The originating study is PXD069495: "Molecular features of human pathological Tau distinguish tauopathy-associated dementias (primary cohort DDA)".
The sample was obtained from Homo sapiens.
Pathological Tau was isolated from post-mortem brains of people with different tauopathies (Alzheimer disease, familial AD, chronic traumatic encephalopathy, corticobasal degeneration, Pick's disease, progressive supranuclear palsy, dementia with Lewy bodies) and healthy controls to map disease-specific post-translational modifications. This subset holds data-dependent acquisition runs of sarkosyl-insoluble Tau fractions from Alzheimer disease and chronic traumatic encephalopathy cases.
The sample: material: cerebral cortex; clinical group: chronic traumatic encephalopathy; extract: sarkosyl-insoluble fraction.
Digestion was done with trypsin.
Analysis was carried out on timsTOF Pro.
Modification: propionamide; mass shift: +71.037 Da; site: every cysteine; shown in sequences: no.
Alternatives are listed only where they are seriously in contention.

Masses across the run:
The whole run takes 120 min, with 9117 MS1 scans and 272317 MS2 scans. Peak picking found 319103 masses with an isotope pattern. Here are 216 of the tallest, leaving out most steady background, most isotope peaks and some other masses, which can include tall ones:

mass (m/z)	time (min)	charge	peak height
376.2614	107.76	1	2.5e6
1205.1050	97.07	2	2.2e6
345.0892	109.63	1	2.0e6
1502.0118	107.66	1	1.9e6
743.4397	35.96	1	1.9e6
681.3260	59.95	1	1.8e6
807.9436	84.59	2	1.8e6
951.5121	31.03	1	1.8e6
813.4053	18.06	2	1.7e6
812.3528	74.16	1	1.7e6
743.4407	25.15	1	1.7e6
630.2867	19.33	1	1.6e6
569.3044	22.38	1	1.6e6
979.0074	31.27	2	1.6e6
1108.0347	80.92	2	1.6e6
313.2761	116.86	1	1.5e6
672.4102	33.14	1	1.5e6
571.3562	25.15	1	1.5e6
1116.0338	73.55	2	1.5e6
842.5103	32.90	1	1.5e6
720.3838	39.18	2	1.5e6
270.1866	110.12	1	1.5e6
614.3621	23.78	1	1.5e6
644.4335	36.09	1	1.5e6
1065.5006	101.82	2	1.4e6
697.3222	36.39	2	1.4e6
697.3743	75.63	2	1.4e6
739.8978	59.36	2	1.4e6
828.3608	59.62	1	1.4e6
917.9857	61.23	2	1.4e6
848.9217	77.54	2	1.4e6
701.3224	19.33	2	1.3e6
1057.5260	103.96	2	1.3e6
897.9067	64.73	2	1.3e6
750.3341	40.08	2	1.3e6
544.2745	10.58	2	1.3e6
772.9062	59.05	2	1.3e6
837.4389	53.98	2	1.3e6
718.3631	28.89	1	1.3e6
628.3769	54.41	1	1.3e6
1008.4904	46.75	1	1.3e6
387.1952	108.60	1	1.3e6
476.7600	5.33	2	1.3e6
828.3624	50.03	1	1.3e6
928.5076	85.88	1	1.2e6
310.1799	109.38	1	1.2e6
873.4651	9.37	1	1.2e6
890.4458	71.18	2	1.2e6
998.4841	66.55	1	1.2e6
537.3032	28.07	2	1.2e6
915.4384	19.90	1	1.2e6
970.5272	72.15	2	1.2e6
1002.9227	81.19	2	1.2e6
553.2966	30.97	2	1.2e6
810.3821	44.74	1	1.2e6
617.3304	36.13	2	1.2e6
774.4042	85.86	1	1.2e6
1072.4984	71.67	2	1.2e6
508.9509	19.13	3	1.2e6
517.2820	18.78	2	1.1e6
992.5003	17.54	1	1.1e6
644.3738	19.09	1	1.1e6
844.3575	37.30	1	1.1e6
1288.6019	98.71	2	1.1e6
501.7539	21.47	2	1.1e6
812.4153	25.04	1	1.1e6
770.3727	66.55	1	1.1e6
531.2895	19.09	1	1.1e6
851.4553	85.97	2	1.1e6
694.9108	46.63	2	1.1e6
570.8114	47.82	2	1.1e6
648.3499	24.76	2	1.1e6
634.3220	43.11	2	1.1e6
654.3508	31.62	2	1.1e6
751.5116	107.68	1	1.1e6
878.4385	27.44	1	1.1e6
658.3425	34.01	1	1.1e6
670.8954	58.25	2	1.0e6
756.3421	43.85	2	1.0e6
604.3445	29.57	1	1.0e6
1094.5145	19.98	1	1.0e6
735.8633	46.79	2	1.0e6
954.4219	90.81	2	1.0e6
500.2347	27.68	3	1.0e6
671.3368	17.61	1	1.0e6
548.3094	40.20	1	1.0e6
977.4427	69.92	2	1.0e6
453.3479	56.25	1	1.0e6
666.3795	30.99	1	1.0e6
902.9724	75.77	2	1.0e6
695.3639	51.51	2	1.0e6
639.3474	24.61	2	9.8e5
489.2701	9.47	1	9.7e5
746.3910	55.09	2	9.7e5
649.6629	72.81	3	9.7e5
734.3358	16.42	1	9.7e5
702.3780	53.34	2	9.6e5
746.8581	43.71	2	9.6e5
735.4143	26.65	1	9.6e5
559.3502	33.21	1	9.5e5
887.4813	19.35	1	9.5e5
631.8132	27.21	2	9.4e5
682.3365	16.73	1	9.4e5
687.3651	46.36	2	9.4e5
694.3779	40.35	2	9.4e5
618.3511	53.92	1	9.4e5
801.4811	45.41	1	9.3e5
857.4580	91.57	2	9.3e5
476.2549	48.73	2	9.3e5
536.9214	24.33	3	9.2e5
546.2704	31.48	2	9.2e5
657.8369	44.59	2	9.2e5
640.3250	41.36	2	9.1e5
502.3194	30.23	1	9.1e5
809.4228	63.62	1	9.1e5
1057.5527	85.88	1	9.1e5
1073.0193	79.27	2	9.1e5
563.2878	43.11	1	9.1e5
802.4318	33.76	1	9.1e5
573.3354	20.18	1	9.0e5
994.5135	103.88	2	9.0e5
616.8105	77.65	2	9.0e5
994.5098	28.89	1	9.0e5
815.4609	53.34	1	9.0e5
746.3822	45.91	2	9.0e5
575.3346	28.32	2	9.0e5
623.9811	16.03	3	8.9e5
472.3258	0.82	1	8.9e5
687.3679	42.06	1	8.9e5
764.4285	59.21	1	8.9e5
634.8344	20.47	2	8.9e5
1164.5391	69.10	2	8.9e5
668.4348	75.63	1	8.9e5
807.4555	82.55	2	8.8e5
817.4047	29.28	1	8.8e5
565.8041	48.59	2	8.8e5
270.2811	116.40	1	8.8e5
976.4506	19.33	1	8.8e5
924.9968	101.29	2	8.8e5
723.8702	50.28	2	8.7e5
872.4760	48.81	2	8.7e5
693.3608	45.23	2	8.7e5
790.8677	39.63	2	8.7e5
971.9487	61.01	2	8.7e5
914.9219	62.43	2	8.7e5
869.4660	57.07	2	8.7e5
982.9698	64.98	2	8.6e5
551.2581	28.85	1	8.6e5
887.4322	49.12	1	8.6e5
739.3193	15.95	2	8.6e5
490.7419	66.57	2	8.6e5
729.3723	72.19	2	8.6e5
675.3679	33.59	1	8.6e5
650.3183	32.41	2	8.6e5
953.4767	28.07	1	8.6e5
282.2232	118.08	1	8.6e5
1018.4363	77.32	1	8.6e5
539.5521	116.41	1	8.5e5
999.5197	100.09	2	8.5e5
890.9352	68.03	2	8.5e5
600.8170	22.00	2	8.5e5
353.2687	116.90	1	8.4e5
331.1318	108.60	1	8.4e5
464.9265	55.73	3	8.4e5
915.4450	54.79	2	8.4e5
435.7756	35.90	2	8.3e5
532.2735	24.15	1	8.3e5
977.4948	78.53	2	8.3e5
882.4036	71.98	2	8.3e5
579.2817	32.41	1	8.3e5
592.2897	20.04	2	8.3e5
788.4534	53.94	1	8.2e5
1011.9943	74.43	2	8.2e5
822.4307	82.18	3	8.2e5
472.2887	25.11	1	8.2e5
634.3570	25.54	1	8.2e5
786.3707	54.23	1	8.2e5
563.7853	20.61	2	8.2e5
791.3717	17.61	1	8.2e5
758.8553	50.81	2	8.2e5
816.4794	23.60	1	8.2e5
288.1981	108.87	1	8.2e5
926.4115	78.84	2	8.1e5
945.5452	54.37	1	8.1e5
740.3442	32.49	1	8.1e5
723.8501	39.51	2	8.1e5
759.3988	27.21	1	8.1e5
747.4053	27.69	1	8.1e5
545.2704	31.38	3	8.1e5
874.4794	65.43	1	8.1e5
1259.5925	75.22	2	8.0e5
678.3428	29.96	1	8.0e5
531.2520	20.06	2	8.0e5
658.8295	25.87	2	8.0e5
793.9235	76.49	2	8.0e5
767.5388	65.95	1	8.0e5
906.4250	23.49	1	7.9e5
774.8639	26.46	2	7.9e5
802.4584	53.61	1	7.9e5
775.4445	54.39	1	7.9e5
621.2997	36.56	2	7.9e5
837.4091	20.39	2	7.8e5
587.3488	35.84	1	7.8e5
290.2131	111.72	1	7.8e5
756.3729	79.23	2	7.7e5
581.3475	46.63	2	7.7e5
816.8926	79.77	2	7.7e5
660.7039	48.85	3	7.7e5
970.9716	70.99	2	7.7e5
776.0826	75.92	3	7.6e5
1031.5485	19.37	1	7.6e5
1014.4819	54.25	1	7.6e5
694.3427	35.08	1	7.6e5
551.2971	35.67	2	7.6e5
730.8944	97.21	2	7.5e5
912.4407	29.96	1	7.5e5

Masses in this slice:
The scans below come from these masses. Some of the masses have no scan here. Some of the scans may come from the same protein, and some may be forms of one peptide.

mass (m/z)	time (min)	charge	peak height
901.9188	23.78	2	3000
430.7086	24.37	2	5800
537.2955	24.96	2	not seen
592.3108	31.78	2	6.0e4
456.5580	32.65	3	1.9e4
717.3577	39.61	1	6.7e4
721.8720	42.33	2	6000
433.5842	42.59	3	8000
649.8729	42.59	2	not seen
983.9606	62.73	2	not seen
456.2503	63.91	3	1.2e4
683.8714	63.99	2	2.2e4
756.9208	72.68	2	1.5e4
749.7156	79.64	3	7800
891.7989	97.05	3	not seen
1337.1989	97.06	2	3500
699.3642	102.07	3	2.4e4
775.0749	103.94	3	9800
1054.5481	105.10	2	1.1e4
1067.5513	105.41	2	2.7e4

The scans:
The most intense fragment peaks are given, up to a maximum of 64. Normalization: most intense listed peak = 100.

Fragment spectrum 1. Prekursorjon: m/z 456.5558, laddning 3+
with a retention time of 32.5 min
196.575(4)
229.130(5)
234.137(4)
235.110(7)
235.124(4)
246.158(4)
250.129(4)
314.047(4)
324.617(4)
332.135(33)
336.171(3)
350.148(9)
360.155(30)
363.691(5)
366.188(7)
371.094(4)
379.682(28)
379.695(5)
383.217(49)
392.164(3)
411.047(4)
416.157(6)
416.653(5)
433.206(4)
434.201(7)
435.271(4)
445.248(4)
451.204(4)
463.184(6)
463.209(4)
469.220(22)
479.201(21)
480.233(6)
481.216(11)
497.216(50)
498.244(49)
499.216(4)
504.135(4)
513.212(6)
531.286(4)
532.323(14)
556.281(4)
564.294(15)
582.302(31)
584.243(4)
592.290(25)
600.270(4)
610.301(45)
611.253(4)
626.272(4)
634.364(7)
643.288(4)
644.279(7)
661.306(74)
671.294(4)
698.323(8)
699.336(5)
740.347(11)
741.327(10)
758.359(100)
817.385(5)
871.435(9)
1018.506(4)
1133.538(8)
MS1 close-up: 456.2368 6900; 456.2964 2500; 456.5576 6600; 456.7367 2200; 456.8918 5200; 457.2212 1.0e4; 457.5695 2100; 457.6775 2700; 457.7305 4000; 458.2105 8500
Labelled peaks: 229.130 y2-NH3, 246.158 y2, 332.135 b3-H2O, 350.148 b3, 360.155 int(PDF), 366.188 y3-NH3, 379.682 y6^2, 383.217 y3, 416.157 int(YDH), 469.220 a4, 479.201 b4-H2O, 480.233 y4-H2O, 481.216 y4-NH3, 497.216 b4, 498.244 y4, 513.212 int(PYDH), 582.302 a5, 592.290 b5-H2O, 610.301 b5, 643.288 y5-H2O, 644.279 y5-NH3, 661.306 y5, 740.347 y6-H2O, 741.327 y6-NH3, 758.359 y6, 871.435 y7, 1018.506 y8, 1133.538 y9
Putative IDs:
  HPDFLPYDHAR	0.99

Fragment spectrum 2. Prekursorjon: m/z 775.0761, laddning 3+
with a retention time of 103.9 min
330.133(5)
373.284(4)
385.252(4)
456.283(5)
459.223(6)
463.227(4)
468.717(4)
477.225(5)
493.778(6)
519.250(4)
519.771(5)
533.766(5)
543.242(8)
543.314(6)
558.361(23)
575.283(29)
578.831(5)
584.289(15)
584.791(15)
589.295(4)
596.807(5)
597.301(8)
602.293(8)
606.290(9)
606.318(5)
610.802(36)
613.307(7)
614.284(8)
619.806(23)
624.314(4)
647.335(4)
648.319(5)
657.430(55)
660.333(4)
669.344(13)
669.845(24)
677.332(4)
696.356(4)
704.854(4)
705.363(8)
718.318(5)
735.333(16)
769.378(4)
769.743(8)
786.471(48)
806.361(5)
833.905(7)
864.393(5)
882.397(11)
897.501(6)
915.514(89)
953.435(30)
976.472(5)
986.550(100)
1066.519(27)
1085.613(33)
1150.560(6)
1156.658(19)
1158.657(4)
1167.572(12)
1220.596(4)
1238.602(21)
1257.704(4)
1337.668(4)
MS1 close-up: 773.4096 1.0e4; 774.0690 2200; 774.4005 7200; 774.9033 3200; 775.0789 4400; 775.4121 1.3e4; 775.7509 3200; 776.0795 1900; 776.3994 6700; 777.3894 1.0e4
Labelled peaks: 373.284 y3, 459.223 b4, 477.225 b8^2, 493.778 y9^2, 533.766 b9^2, 543.314 y10^2, 558.361 y5, 575.283 b10-H2O^2, 578.831 y11^2, 584.289 b10^2, 584.791 b10^2 13C, 606.290 b5, 610.802 b11-H2O^2, 619.806 b11^2, 657.430 y6, 660.333 b12-H2O^2, 669.344 b12^2, 696.356 b13-NH3^2, 704.854 b13^2, 735.333 b6, 769.378 b14^2, 786.471 y7, 833.905 b15^2, 864.393 b7-H2O, 882.397 b7, 897.501 y8-H2O, 915.514 y8, 953.435 b8, 986.550 y9, 1066.519 b9, 1085.613 y10, 1150.560 b10-NH3, 1156.658 y11, 1167.572 b10, 1220.596 b11-H2O, 1238.602 b11, 1257.704 y12, 1337.668 b12
Putative IDs:
  SKDQFEFALTAVAEEVNAILK	0.99

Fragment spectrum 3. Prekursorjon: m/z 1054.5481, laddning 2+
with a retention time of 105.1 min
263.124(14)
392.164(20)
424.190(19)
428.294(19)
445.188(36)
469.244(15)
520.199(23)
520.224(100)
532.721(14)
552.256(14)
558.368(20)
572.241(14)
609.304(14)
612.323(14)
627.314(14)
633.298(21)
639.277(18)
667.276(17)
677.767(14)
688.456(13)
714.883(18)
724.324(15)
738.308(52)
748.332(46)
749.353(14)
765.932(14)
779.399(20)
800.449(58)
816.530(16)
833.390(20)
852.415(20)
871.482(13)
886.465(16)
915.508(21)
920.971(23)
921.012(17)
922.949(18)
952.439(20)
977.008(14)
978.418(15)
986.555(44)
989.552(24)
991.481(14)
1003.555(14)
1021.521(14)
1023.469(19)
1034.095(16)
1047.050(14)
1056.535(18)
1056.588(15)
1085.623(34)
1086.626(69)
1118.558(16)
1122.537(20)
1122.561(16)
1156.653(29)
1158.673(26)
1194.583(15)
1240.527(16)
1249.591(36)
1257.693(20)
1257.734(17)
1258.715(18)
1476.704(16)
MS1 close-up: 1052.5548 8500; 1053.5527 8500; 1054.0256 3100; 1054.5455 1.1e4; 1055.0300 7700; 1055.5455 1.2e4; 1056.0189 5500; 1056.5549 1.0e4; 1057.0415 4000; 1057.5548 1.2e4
Relative to scan 2, the neutral mass is about 215.12 Da lighter. Shared peaks include scan 2's y5, y8, y9, y10, y11 and y12. Moved by the same mass: that scan's b6 to 520.199 (b4 here), b7 to 667.276 (b5 here), b8 to 738.308 (b6 here), b10 to 952.439 (b8 here), b11 to 1023.469 (b9 here).
Labelled peaks: 520.199 b4, 558.368 y5, 639.277 a5, 667.276 b5, 738.308 b6, 833.390 b7-H2O, 915.508 y8, 952.439 b8, 986.555 y9, 1023.469 b9, 1085.623 y10, 1122.537 b10, 1156.653 y11, 1257.693 y12
Putative IDs:
  DQFEFALTAVAEEVNAILK	0.99

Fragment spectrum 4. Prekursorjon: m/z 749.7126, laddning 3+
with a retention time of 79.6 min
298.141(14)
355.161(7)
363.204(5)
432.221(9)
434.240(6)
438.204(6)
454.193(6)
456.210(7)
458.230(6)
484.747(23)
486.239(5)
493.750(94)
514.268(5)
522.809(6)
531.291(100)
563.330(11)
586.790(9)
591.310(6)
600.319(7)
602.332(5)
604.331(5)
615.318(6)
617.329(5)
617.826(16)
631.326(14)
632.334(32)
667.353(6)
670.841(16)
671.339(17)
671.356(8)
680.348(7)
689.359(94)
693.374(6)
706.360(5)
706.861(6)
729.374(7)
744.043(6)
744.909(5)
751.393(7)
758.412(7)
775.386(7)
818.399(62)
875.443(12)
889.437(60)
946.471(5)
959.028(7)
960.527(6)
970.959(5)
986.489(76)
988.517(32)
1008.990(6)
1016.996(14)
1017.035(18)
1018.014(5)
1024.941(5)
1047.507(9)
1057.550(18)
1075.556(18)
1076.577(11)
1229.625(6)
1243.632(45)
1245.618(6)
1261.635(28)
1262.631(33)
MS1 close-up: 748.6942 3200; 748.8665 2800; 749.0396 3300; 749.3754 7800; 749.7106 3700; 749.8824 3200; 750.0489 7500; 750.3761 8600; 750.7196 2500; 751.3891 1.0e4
Labelled peaks: 298.141 int(PAE), 355.161 int(PAEG), 363.204 y3, 434.240 y4, 456.210 int(PAEGT), 484.747 y10-H2O^2, 493.750 y10^2, 514.268 y5-NH3, 531.291 y5, 586.790 y11^2, 591.310 b5, 615.318 y6-NH3, 631.326 b10^2, 632.334 y6, 670.841 b11-H2O^2, 671.339 y7-H2O, 689.359 y7, 706.360 b12-H2O^2, 706.861 b12-NH3^2, 744.043 precursor-NH3^3, 818.399 y8, 875.443 b7, 889.437 y9, 960.527 a8, 986.489 y10, 988.517 b8, 1016.996 y18^2, 1057.550 b9-H2O, 1075.556 b9, 1243.632 b10-H2O, 1261.635 b10, 1262.631 b10 13C
Putative IDs:
  TLTQFHFLSWPAEGTPASTR	0.99

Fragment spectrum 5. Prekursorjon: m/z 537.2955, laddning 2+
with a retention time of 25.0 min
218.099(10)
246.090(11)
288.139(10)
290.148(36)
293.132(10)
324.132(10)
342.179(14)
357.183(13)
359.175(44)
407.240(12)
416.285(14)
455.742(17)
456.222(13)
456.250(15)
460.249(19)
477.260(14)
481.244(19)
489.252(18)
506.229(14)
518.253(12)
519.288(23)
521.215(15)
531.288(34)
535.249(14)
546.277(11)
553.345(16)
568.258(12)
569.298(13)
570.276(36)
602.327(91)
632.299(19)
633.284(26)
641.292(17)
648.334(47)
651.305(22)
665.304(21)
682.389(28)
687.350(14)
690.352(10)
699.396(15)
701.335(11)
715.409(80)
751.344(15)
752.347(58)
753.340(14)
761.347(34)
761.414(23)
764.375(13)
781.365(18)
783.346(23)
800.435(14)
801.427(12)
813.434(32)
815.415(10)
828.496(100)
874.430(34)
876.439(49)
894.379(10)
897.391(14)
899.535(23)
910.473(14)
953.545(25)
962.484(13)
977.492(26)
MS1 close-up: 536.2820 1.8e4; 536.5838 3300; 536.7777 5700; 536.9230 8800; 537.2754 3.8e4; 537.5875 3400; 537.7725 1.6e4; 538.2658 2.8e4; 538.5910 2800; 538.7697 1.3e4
Labelled peaks: 218.099 a2, 246.090 b2, 342.179 int(AAQA), 359.175 b3, 460.249 y4, 531.288 y5, 602.327 y6, 715.409 y7, 813.434 b8, 828.496 y8, 899.535 y9
Putative IDs:
  CALLAAQANK	0.99

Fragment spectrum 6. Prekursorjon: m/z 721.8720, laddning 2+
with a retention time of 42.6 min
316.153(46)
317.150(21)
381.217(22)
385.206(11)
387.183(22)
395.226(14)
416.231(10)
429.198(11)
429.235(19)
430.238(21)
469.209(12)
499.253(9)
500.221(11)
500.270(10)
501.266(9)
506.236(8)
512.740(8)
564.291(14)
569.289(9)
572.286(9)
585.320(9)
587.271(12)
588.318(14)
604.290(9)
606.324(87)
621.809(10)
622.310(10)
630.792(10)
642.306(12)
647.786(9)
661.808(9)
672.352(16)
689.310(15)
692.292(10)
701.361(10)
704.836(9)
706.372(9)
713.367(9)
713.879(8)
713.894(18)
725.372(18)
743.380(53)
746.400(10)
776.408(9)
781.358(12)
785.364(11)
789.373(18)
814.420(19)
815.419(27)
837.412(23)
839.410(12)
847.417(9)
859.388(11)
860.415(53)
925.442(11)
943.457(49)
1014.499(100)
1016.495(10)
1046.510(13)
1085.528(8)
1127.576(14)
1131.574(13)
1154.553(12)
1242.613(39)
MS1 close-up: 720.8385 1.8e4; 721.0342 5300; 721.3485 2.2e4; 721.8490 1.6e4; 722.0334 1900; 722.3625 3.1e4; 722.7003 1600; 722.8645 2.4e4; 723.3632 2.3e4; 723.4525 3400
Labelled peaks: 316.153 b3, 381.217 y3, 385.206 int(IAEA), 429.198 int(DIAE), 429.235 b4, 500.270 b5, 564.291 y10^2, 588.318 y5-H2O, 606.324 y5, 621.809 y11^2, 622.310 y11^2 13C, 713.367 precursor-NH3^2, 725.372 y6-H2O, 743.380 y6, 814.420 y7, 837.412 b8, 925.442 y8-H2O, 943.457 y8, 1014.499 y9, 1127.576 y10, 1242.613 y11
Putative IDs:
  SLDIAEAHPQFSK	0.99
Another precursor seems to contribute: AIVDSVAVEEQER (2+), giving 585.320 b6, 789.373 y6, 860.415 y7, 1046.510 y9

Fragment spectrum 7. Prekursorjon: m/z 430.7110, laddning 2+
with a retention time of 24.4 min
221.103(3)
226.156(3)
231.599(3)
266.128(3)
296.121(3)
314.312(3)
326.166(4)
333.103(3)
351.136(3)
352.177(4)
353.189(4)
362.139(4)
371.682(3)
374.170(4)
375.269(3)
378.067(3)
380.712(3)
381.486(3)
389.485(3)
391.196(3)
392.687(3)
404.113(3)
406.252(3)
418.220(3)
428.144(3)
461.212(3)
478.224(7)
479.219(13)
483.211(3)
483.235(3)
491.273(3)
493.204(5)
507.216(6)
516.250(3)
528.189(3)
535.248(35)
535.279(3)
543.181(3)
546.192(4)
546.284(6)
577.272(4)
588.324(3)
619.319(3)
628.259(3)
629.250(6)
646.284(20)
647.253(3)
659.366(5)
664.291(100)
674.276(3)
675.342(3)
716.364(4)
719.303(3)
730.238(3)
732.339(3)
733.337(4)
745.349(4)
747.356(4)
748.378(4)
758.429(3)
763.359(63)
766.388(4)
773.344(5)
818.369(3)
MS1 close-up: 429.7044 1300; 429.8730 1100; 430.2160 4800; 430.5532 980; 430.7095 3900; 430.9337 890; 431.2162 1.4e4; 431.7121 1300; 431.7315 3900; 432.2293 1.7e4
Labelled peaks: 326.166 b3, 374.170 y3-NH3, 391.196 y3, 478.224 y4, 535.248 y5, 646.284 y6-H2O, 647.253 y6-NH3, 664.291 y6, 745.349 y7-H2O, 763.359 y7
Putative IDs:
  PVEGSTDR	0.99

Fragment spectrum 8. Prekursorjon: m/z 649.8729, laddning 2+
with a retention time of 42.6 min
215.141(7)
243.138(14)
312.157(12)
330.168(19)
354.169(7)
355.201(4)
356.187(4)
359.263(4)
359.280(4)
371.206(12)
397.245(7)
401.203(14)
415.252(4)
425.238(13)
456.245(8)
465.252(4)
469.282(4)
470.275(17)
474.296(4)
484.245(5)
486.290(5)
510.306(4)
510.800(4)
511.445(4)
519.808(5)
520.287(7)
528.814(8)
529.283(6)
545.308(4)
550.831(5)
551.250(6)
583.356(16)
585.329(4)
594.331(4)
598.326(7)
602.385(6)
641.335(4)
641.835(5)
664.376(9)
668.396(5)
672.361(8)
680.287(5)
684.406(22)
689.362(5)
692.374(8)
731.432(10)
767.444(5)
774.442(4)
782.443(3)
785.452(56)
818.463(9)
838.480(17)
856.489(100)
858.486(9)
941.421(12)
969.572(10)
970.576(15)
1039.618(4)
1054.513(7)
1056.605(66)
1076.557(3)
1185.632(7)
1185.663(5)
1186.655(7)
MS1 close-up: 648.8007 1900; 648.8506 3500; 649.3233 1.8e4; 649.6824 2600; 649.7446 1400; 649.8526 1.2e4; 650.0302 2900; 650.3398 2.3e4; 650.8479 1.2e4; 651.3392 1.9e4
Labelled peaks: 215.141 a2, 243.138 b2, 312.157 b3-H2O, 330.168 b3, 371.206 y3, 401.203 int(ESIA), 425.238 b4-H2O, 470.275 y4, 519.808 y10-H2O^2, 520.287 y10-NH3^2, 528.814 y10^2, 583.356 y5, 684.406 y6, 767.444 y7-H2O, 785.452 y7, 838.480 y8-H2O, 856.489 y8, 969.572 y9, 1056.605 y10, 1185.663 y11
Putative IDs:
  LESIATTLVSHK	0.99

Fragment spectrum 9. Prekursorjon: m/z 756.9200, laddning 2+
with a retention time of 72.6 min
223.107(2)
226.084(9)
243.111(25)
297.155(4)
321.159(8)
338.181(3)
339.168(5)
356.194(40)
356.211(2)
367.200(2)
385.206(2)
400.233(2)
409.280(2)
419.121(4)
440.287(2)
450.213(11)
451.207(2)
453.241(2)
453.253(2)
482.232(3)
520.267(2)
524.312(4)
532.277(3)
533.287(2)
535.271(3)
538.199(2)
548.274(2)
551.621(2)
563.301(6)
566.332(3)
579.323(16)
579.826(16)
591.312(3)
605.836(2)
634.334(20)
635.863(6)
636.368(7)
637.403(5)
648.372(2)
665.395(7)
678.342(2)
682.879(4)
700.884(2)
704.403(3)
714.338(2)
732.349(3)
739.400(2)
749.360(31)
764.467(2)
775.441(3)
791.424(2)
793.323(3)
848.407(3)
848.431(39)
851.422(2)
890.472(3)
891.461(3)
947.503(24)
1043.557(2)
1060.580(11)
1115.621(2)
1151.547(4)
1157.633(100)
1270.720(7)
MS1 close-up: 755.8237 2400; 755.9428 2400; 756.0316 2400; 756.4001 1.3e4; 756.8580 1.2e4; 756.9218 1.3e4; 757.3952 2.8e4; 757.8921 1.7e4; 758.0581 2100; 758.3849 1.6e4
Labelled peaks: 226.084 b2-NH3, 243.111 b2, 338.181 b3-H2O, 339.168 b3-NH3, 356.194 b3, 385.206 int(VVDA), 409.280 int(PLVV), 450.213 y3, 453.241 b4, 524.312 int(PLVVD), 563.301 y4, 566.332 b5, 579.323 y10^2, 579.826 y10^2 13C, 634.334 y5, 635.863 y11^2, 636.368 y11^2 13C, 637.403 a6, 648.372 b6-NH3, 665.395 b6, 749.360 y6, 764.467 b7, 848.431 y7, 947.503 y8, 1043.557 y9-NH3, 1060.580 y9, 1157.633 y10, 1270.720 y11
Putative IDs:
  NQLPLVVDAICTR	0.99
Another precursor seems to contribute: SYLNM(+15.99)DAIMEAIK (2+), giving 704.403 y6, 775.441 y7, 890.472 y8, 1151.547 y10

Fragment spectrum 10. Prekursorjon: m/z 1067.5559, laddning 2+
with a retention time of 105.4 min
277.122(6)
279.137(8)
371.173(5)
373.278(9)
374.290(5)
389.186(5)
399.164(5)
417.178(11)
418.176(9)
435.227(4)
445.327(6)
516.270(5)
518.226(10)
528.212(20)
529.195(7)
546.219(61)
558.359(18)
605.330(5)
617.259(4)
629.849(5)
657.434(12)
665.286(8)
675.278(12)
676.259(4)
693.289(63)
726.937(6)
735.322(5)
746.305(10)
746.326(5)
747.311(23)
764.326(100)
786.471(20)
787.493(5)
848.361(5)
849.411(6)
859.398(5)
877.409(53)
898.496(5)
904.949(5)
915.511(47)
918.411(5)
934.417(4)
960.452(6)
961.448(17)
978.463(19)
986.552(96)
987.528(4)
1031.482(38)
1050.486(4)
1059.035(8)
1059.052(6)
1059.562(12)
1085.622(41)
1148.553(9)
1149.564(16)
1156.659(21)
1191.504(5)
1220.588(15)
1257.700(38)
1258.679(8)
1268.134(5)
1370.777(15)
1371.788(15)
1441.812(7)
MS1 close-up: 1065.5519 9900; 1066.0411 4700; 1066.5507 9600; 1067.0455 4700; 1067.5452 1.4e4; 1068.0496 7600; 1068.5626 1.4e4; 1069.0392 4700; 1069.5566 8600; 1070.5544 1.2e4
Labelled peaks: 373.278 y3, 389.186 a3, 399.164 b3-H2O, 417.178 b3, 518.226 a4, 528.212 b4-H2O, 529.195 b4-NH3, 546.219 b4, 558.359 y5, 657.434 y6, 675.278 b5-H2O, 676.259 b5-NH3, 693.289 b5, 746.305 b6-H2O, 747.311 b6-NH3, 764.326 b6, 786.471 y7, 849.411 a7, 859.398 b7-H2O, 877.409 b7, 898.496 y8-NH3, 915.511 y8, 960.452 b8-H2O, 961.448 b8-NH3, 978.463 b8, 986.552 y9, 1031.482 b9-H2O, 1059.035 precursor-NH3^2, 1085.622 y10, 1148.553 b10, 1156.659 y11, 1257.700 y12, 1370.777 y13, 1371.788 y13 13C, 1441.812 y14
Putative IDs:
  (+26.02)-DQFEFALTAVAEEVNAILK	0.35

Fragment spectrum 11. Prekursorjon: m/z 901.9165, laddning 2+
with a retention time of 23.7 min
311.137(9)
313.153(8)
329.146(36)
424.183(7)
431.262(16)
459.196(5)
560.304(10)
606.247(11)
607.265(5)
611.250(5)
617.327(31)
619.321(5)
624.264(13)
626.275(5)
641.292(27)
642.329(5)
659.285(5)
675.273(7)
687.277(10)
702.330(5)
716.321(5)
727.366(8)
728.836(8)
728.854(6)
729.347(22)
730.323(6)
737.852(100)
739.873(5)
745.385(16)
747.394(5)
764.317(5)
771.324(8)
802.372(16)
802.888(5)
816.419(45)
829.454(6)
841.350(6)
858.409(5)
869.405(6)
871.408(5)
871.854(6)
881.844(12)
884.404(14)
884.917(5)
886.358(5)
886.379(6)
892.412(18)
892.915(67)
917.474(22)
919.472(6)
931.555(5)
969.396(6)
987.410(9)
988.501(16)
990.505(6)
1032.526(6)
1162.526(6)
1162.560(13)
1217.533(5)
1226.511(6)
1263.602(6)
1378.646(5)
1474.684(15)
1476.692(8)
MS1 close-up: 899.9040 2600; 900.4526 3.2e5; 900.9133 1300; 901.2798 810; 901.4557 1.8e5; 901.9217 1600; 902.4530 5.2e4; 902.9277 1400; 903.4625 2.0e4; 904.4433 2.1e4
Labelled peaks: 311.137 b3-H2O, 313.153 int(PNT), 329.146 b3, 431.262 y4, 560.304 y5, 617.327 y6, 624.264 b6-NH3, 641.292 b6, 659.285 int(PNTCAT), 727.366 y7-H2O, 728.854 y14-H2O^2, 729.347 y14-NH3^2, 737.852 y14^2, 745.385 y7, 802.372 y15^2, 816.419 y8, 886.379 b8, 892.915 precursor-H2O^2, 917.474 y9, 969.396 b9-H2O, 987.410 b9, 988.501 y10, 1162.560 y11, 1226.511 b12-NH3, 1263.602 y12, 1474.684 y14
Putative IDs:
  QAEPNTCATAQGEGNIK	0.99

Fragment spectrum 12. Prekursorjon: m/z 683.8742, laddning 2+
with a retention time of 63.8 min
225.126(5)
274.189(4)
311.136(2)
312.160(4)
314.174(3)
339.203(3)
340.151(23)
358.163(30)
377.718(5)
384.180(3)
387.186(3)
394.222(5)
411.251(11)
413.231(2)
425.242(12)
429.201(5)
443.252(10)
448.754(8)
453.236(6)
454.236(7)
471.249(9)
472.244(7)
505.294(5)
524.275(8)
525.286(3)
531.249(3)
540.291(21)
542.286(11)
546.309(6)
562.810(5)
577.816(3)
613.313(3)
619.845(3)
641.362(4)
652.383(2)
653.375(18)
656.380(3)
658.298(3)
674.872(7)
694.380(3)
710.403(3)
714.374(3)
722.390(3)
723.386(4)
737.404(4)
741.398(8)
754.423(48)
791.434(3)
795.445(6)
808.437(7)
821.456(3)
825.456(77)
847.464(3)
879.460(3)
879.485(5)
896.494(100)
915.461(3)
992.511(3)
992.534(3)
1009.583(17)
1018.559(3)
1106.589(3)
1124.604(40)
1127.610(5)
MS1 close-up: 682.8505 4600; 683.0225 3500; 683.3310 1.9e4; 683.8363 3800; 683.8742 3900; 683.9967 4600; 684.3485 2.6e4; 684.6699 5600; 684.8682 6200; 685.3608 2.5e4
Labelled peaks: 225.126 b2-H2O, 274.189 y2, 340.151 b3-H2O, 358.163 b3, 377.718 y6^2, 394.222 y3-NH3, 411.251 y3, 413.231 y7^2, 443.252 a4, 448.754 y8^2, 453.236 b4-H2O, 471.249 b4, 505.294 y9^2, 524.275 b5-H2O, 540.291 y4, 542.286 b5, 562.810 y10^2, 613.313 b6, 653.375 y5, 674.872 precursor-H2O^2, 714.374 b7, 737.404 y6-NH3, 754.423 y6, 808.437 y7-NH3, 825.456 y7, 879.460 y8-NH3, 896.494 y8, 1009.583 y9, 1106.589 y10-H2O, 1124.604 y10
Putative IDs:
  EIDIAATLEHVR	0.99

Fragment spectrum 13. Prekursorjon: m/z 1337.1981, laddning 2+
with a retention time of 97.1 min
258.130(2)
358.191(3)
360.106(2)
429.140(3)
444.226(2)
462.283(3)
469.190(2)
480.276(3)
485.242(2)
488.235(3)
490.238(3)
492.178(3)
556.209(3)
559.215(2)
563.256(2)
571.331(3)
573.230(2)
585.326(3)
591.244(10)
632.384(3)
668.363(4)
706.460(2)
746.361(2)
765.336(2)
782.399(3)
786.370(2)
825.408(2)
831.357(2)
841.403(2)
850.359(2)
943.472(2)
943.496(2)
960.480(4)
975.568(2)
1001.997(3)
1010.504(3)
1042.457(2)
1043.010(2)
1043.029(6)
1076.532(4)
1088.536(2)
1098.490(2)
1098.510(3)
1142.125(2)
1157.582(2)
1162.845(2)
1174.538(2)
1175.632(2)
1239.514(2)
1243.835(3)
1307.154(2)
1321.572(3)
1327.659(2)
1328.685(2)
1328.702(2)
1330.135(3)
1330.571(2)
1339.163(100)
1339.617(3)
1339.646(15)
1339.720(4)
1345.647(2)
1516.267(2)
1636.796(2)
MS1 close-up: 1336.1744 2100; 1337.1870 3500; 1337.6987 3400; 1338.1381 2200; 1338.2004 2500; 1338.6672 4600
Labelled peaks: 490.238 b5, 668.363 y6, 746.361 b8, 960.480 b10, 1088.536 b12, 1142.125 y22^2, 1328.685 precursor-NH3^2, 1345.647 b14
Putative IDs:
  N(+0.98)GAFVNAATLGAQETPLHLVALYSSK	0.65

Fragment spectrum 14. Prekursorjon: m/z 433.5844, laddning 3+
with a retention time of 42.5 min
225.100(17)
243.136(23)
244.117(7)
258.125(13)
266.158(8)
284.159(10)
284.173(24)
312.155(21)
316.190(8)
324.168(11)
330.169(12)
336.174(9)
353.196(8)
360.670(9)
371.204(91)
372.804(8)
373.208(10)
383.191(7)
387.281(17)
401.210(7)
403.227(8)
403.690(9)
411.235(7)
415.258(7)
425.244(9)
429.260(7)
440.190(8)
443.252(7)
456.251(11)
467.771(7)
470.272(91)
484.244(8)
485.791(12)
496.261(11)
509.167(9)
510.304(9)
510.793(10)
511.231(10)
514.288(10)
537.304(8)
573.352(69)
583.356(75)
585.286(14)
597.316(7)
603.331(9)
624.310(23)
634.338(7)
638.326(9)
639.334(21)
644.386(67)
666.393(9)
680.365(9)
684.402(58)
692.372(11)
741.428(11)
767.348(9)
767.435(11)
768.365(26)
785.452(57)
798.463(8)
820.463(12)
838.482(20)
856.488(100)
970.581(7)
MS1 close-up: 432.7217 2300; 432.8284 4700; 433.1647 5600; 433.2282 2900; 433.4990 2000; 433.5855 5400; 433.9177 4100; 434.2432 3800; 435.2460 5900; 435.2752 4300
The same neutral mass as scan 8, at another charge and at about the same time. Shared peaks include scan 8's b2, b3, y3, y4, y5, y6, y7 and y8.
Labelled peaks: 225.100 int(SH), 243.136 b2, 284.173 y2, 312.155 b3-H2O, 324.168 int(VSH), 330.169 b3, 353.196 y3-H2O, 371.204 y3, 373.208 int(SIAT), 415.258 a4, 425.244 b4-H2O, 443.252 b4, 470.272 y4, 514.288 b5, 583.356 y5, 666.393 y6-H2O, 684.402 y6, 767.435 y7-H2O, 785.452 y7, 838.482 y8-H2O, 856.488 y8
Putative IDs:
  LESIATTLVSHK	0.99

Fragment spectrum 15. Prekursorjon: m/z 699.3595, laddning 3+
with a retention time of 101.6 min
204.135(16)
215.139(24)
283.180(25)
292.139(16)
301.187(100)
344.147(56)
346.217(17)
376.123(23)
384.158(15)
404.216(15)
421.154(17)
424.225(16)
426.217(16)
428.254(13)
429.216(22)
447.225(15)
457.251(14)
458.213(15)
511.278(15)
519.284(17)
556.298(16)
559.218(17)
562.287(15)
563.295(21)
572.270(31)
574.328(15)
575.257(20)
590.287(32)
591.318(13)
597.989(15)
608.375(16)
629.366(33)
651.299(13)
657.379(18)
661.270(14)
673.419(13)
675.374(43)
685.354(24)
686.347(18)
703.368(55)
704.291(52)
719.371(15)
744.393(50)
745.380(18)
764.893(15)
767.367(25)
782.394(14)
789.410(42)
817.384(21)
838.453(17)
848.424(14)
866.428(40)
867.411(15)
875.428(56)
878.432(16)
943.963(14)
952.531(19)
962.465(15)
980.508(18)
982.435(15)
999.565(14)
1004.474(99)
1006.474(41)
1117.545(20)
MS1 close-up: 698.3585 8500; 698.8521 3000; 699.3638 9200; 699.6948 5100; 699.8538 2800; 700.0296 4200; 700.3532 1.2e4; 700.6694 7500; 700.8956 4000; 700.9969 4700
Labelled peaks: 204.135 y2, 301.187 y3, 344.147 b3, 346.217 int(VVF), 424.225 int(FLY), 429.216 y8-H2O^2, 519.284 int(YLIE), 562.287 a5, 572.270 b5-H2O, 590.287 b5, 629.366 y6, 675.374 a6, 685.354 b6-H2O, 703.368 b6, 744.393 y7, 745.380 y13-NH3^2, 848.424 b7-H2O, 866.428 b7, 875.428 y8, 1004.474 y9, 1117.545 y10
Putative IDs:
  EDVVFLYLIEMDSQLPGK	0.99

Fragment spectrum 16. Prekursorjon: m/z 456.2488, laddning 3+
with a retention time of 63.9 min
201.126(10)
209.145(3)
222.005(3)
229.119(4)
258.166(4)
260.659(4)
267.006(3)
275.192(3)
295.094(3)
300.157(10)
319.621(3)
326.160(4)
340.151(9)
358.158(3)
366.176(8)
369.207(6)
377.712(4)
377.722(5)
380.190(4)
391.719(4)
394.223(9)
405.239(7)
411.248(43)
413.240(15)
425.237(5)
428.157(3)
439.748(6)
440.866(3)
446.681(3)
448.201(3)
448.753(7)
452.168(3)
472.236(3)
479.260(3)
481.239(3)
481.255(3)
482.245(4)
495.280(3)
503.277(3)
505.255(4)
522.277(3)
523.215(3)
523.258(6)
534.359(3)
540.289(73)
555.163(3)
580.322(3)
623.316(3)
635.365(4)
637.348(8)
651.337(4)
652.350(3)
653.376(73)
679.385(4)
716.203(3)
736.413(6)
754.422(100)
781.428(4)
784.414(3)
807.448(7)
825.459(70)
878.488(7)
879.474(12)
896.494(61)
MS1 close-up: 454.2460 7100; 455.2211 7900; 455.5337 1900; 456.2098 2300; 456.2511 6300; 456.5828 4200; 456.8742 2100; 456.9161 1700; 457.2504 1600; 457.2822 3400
The same neutral mass as scan 12, in a different charge state and at about the same time. Shared peaks include scan 12's y4, y5, y6, y6^2, y7, y7^2, y8 and y8^2.
Labelled peaks: 201.126 int(ID-CO), 229.119 int(ID), 300.157 int(DIA), 340.151 b3-H2O, 358.158 b3, 366.176 int(EHV), 369.207 y6-NH3^2, 377.712 y6^2, 394.223 y3-NH3, 411.248 y3, 413.240 y7^2, 439.748 y8-H2O^2, 448.753 y8^2, 479.260 int(LEHV), 481.239 int(TLEH), 522.277 y4-H2O, 523.258 y4-NH3, 540.289 y4, 635.365 y5-H2O, 653.376 y5, 736.413 y6-H2O, 754.422 y6, 807.448 y7-H2O, 825.459 y7, 878.488 y8-H2O, 879.474 y8-NH3, 896.494 y8
Putative IDs:
  EIDIAATLEHVR	0.99

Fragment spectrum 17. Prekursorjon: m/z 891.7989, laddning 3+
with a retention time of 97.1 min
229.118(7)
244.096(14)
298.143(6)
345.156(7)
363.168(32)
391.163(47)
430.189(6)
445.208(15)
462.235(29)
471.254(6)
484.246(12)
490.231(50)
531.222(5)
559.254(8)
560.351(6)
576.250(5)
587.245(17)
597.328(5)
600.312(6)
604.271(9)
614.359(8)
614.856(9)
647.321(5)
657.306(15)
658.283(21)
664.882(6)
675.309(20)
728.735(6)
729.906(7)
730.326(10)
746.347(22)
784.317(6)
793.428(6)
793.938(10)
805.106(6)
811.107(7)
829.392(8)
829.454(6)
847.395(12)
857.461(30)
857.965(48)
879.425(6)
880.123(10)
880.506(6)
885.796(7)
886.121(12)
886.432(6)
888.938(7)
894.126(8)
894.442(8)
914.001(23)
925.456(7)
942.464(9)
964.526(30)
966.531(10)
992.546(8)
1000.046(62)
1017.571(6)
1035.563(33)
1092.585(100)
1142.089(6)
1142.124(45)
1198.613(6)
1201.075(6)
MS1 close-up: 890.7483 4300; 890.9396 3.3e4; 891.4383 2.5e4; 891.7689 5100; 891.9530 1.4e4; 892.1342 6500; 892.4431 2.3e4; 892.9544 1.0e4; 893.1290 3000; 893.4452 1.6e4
Labelled peaks: 244.096 b3, 363.168 a4, 391.163 b4, 462.235 a5, 484.246 y4, 490.231 b5, 560.351 int(PLHLV), 587.245 b6-NH3, 597.328 y5, 604.271 b6, 614.359 y11^2, 614.856 y11^2 13C, 657.306 b7-H2O, 658.283 b7-NH3, 664.882 y12^2, 675.309 b7, 746.347 b8, 793.428 y14^2, 829.392 b9-H2O, 847.395 b9, 857.461 y16^2, 857.965 y16^2 13C, 880.506 y8, 885.796 precursor-H2O^3, 886.121 precursor-NH3^3, 888.938 b18-NH3^2, 914.001 y17^2, 942.464 b10-H2O, 964.526 y18^2, 1000.046 y19^2, 1017.571 y9, 1035.563 y20^2, 1092.585 y21^2, 1142.124 y22^2
Putative IDs:
  N(+0.98)GAFVNAATLGAQETPLHLVALYSSK	0.98

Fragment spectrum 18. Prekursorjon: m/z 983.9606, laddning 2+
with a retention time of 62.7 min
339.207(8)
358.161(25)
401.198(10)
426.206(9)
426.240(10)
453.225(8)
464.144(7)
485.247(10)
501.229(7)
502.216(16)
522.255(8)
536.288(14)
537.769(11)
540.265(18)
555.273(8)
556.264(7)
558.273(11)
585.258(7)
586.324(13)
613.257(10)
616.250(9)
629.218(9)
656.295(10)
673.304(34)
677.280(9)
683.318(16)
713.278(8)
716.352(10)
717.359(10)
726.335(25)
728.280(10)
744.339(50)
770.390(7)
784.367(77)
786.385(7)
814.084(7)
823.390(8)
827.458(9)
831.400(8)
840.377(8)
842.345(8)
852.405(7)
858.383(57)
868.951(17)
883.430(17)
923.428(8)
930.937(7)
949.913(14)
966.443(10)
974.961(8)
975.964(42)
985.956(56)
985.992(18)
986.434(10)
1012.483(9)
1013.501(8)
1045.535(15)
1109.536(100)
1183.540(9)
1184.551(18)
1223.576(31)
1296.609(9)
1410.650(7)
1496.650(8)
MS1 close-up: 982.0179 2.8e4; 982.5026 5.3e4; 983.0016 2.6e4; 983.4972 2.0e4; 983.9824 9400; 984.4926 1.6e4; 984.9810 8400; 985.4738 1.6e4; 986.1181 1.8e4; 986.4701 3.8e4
Labelled peaks: 358.161 b3, 536.288 y4, 540.265 b5-H2O, 555.273 y9^2, 558.273 b5, 673.304 b6, 683.318 y5, 726.335 b7-H2O, 744.339 b7, 784.367 y6, 840.377 b8-H2O, 858.383 b8, 883.430 y7, 974.961 precursor-H2O^2, 1012.483 y8, 1045.535 y9-CH4SO, 1109.536 y9, 1183.540 b11, 1223.576 y10, 1496.650 y13
Putative IDs:
  ELDLSDANPEVTM(+15.99)TM(+15.99)LR	0.99

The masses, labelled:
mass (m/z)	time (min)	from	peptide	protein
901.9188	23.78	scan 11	QAEPNTCATAQGEGNIK	PTPRN
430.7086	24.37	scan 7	PVEGSTDR	PCBP2
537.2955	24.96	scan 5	CALLAAQANK	ANKFY1
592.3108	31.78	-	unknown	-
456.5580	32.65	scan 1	HPDFLPYDHAR	PTPRN
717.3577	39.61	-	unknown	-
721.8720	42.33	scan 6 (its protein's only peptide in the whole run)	SLDIAEAHPQFSK	BRSK2 (rests on one peptide)
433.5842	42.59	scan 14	LESIATTLVSHK	ANKFY1
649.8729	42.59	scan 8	LESIATTLVSHK	ANKFY1
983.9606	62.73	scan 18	ELDLSDANPEVTM(+15.99)TM(+15.99)LR	ANKFY1
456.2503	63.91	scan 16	EIDIAATLEHVR	PTPRN
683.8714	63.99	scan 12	EIDIAATLEHVR	PTPRN
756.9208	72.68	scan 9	NQLPLVVDAICTR	ANKFY1
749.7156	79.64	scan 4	TLTQFHFLSWPAEGTPASTR	PTPRN
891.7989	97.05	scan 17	N(+0.98)GAFVNAATLGAQETPLHLVALYSSK	ANKFY1
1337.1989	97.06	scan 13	N(+0.98)GAFVNAATLGAQETPLHLVALYSSK (uncertain)	ANKFY1, if the peptide is right
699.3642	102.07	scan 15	EDVVFLYLIEMDSQLPGK	ANKFY1
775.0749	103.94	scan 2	SKDQFEFALTAVAEEVNAILK	PTPRN
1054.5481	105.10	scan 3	DQFEFALTAVAEEVNAILK	PTPRN
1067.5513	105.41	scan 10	(+26.02)-DQFEFALTAVAEEVNAILK (only a guess)	PTPRN, if the peptide is right

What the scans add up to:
- Scans 1, 2, 3, 4, 11, 12 and 16: 6 peptides of Receptor-type tyrosine-protein phosphatase-like N (PTPRN, Q16849). These scans cover residues 720-736, 740-750, 866-885, 935-946 and 955-975 of its 979 residues. Scan 10 may belong here too.
- Scans 5, 8, 9, 14, 15, 17 and 18: 6 peptides of Rabankyrin-5 (ANKFY1, Q9P2R3). These scans cover residues 34-43, 103-119, 231-248, 268-279, 311-336 and 665-677 of its 1169 residues. Scan 13 may belong here too.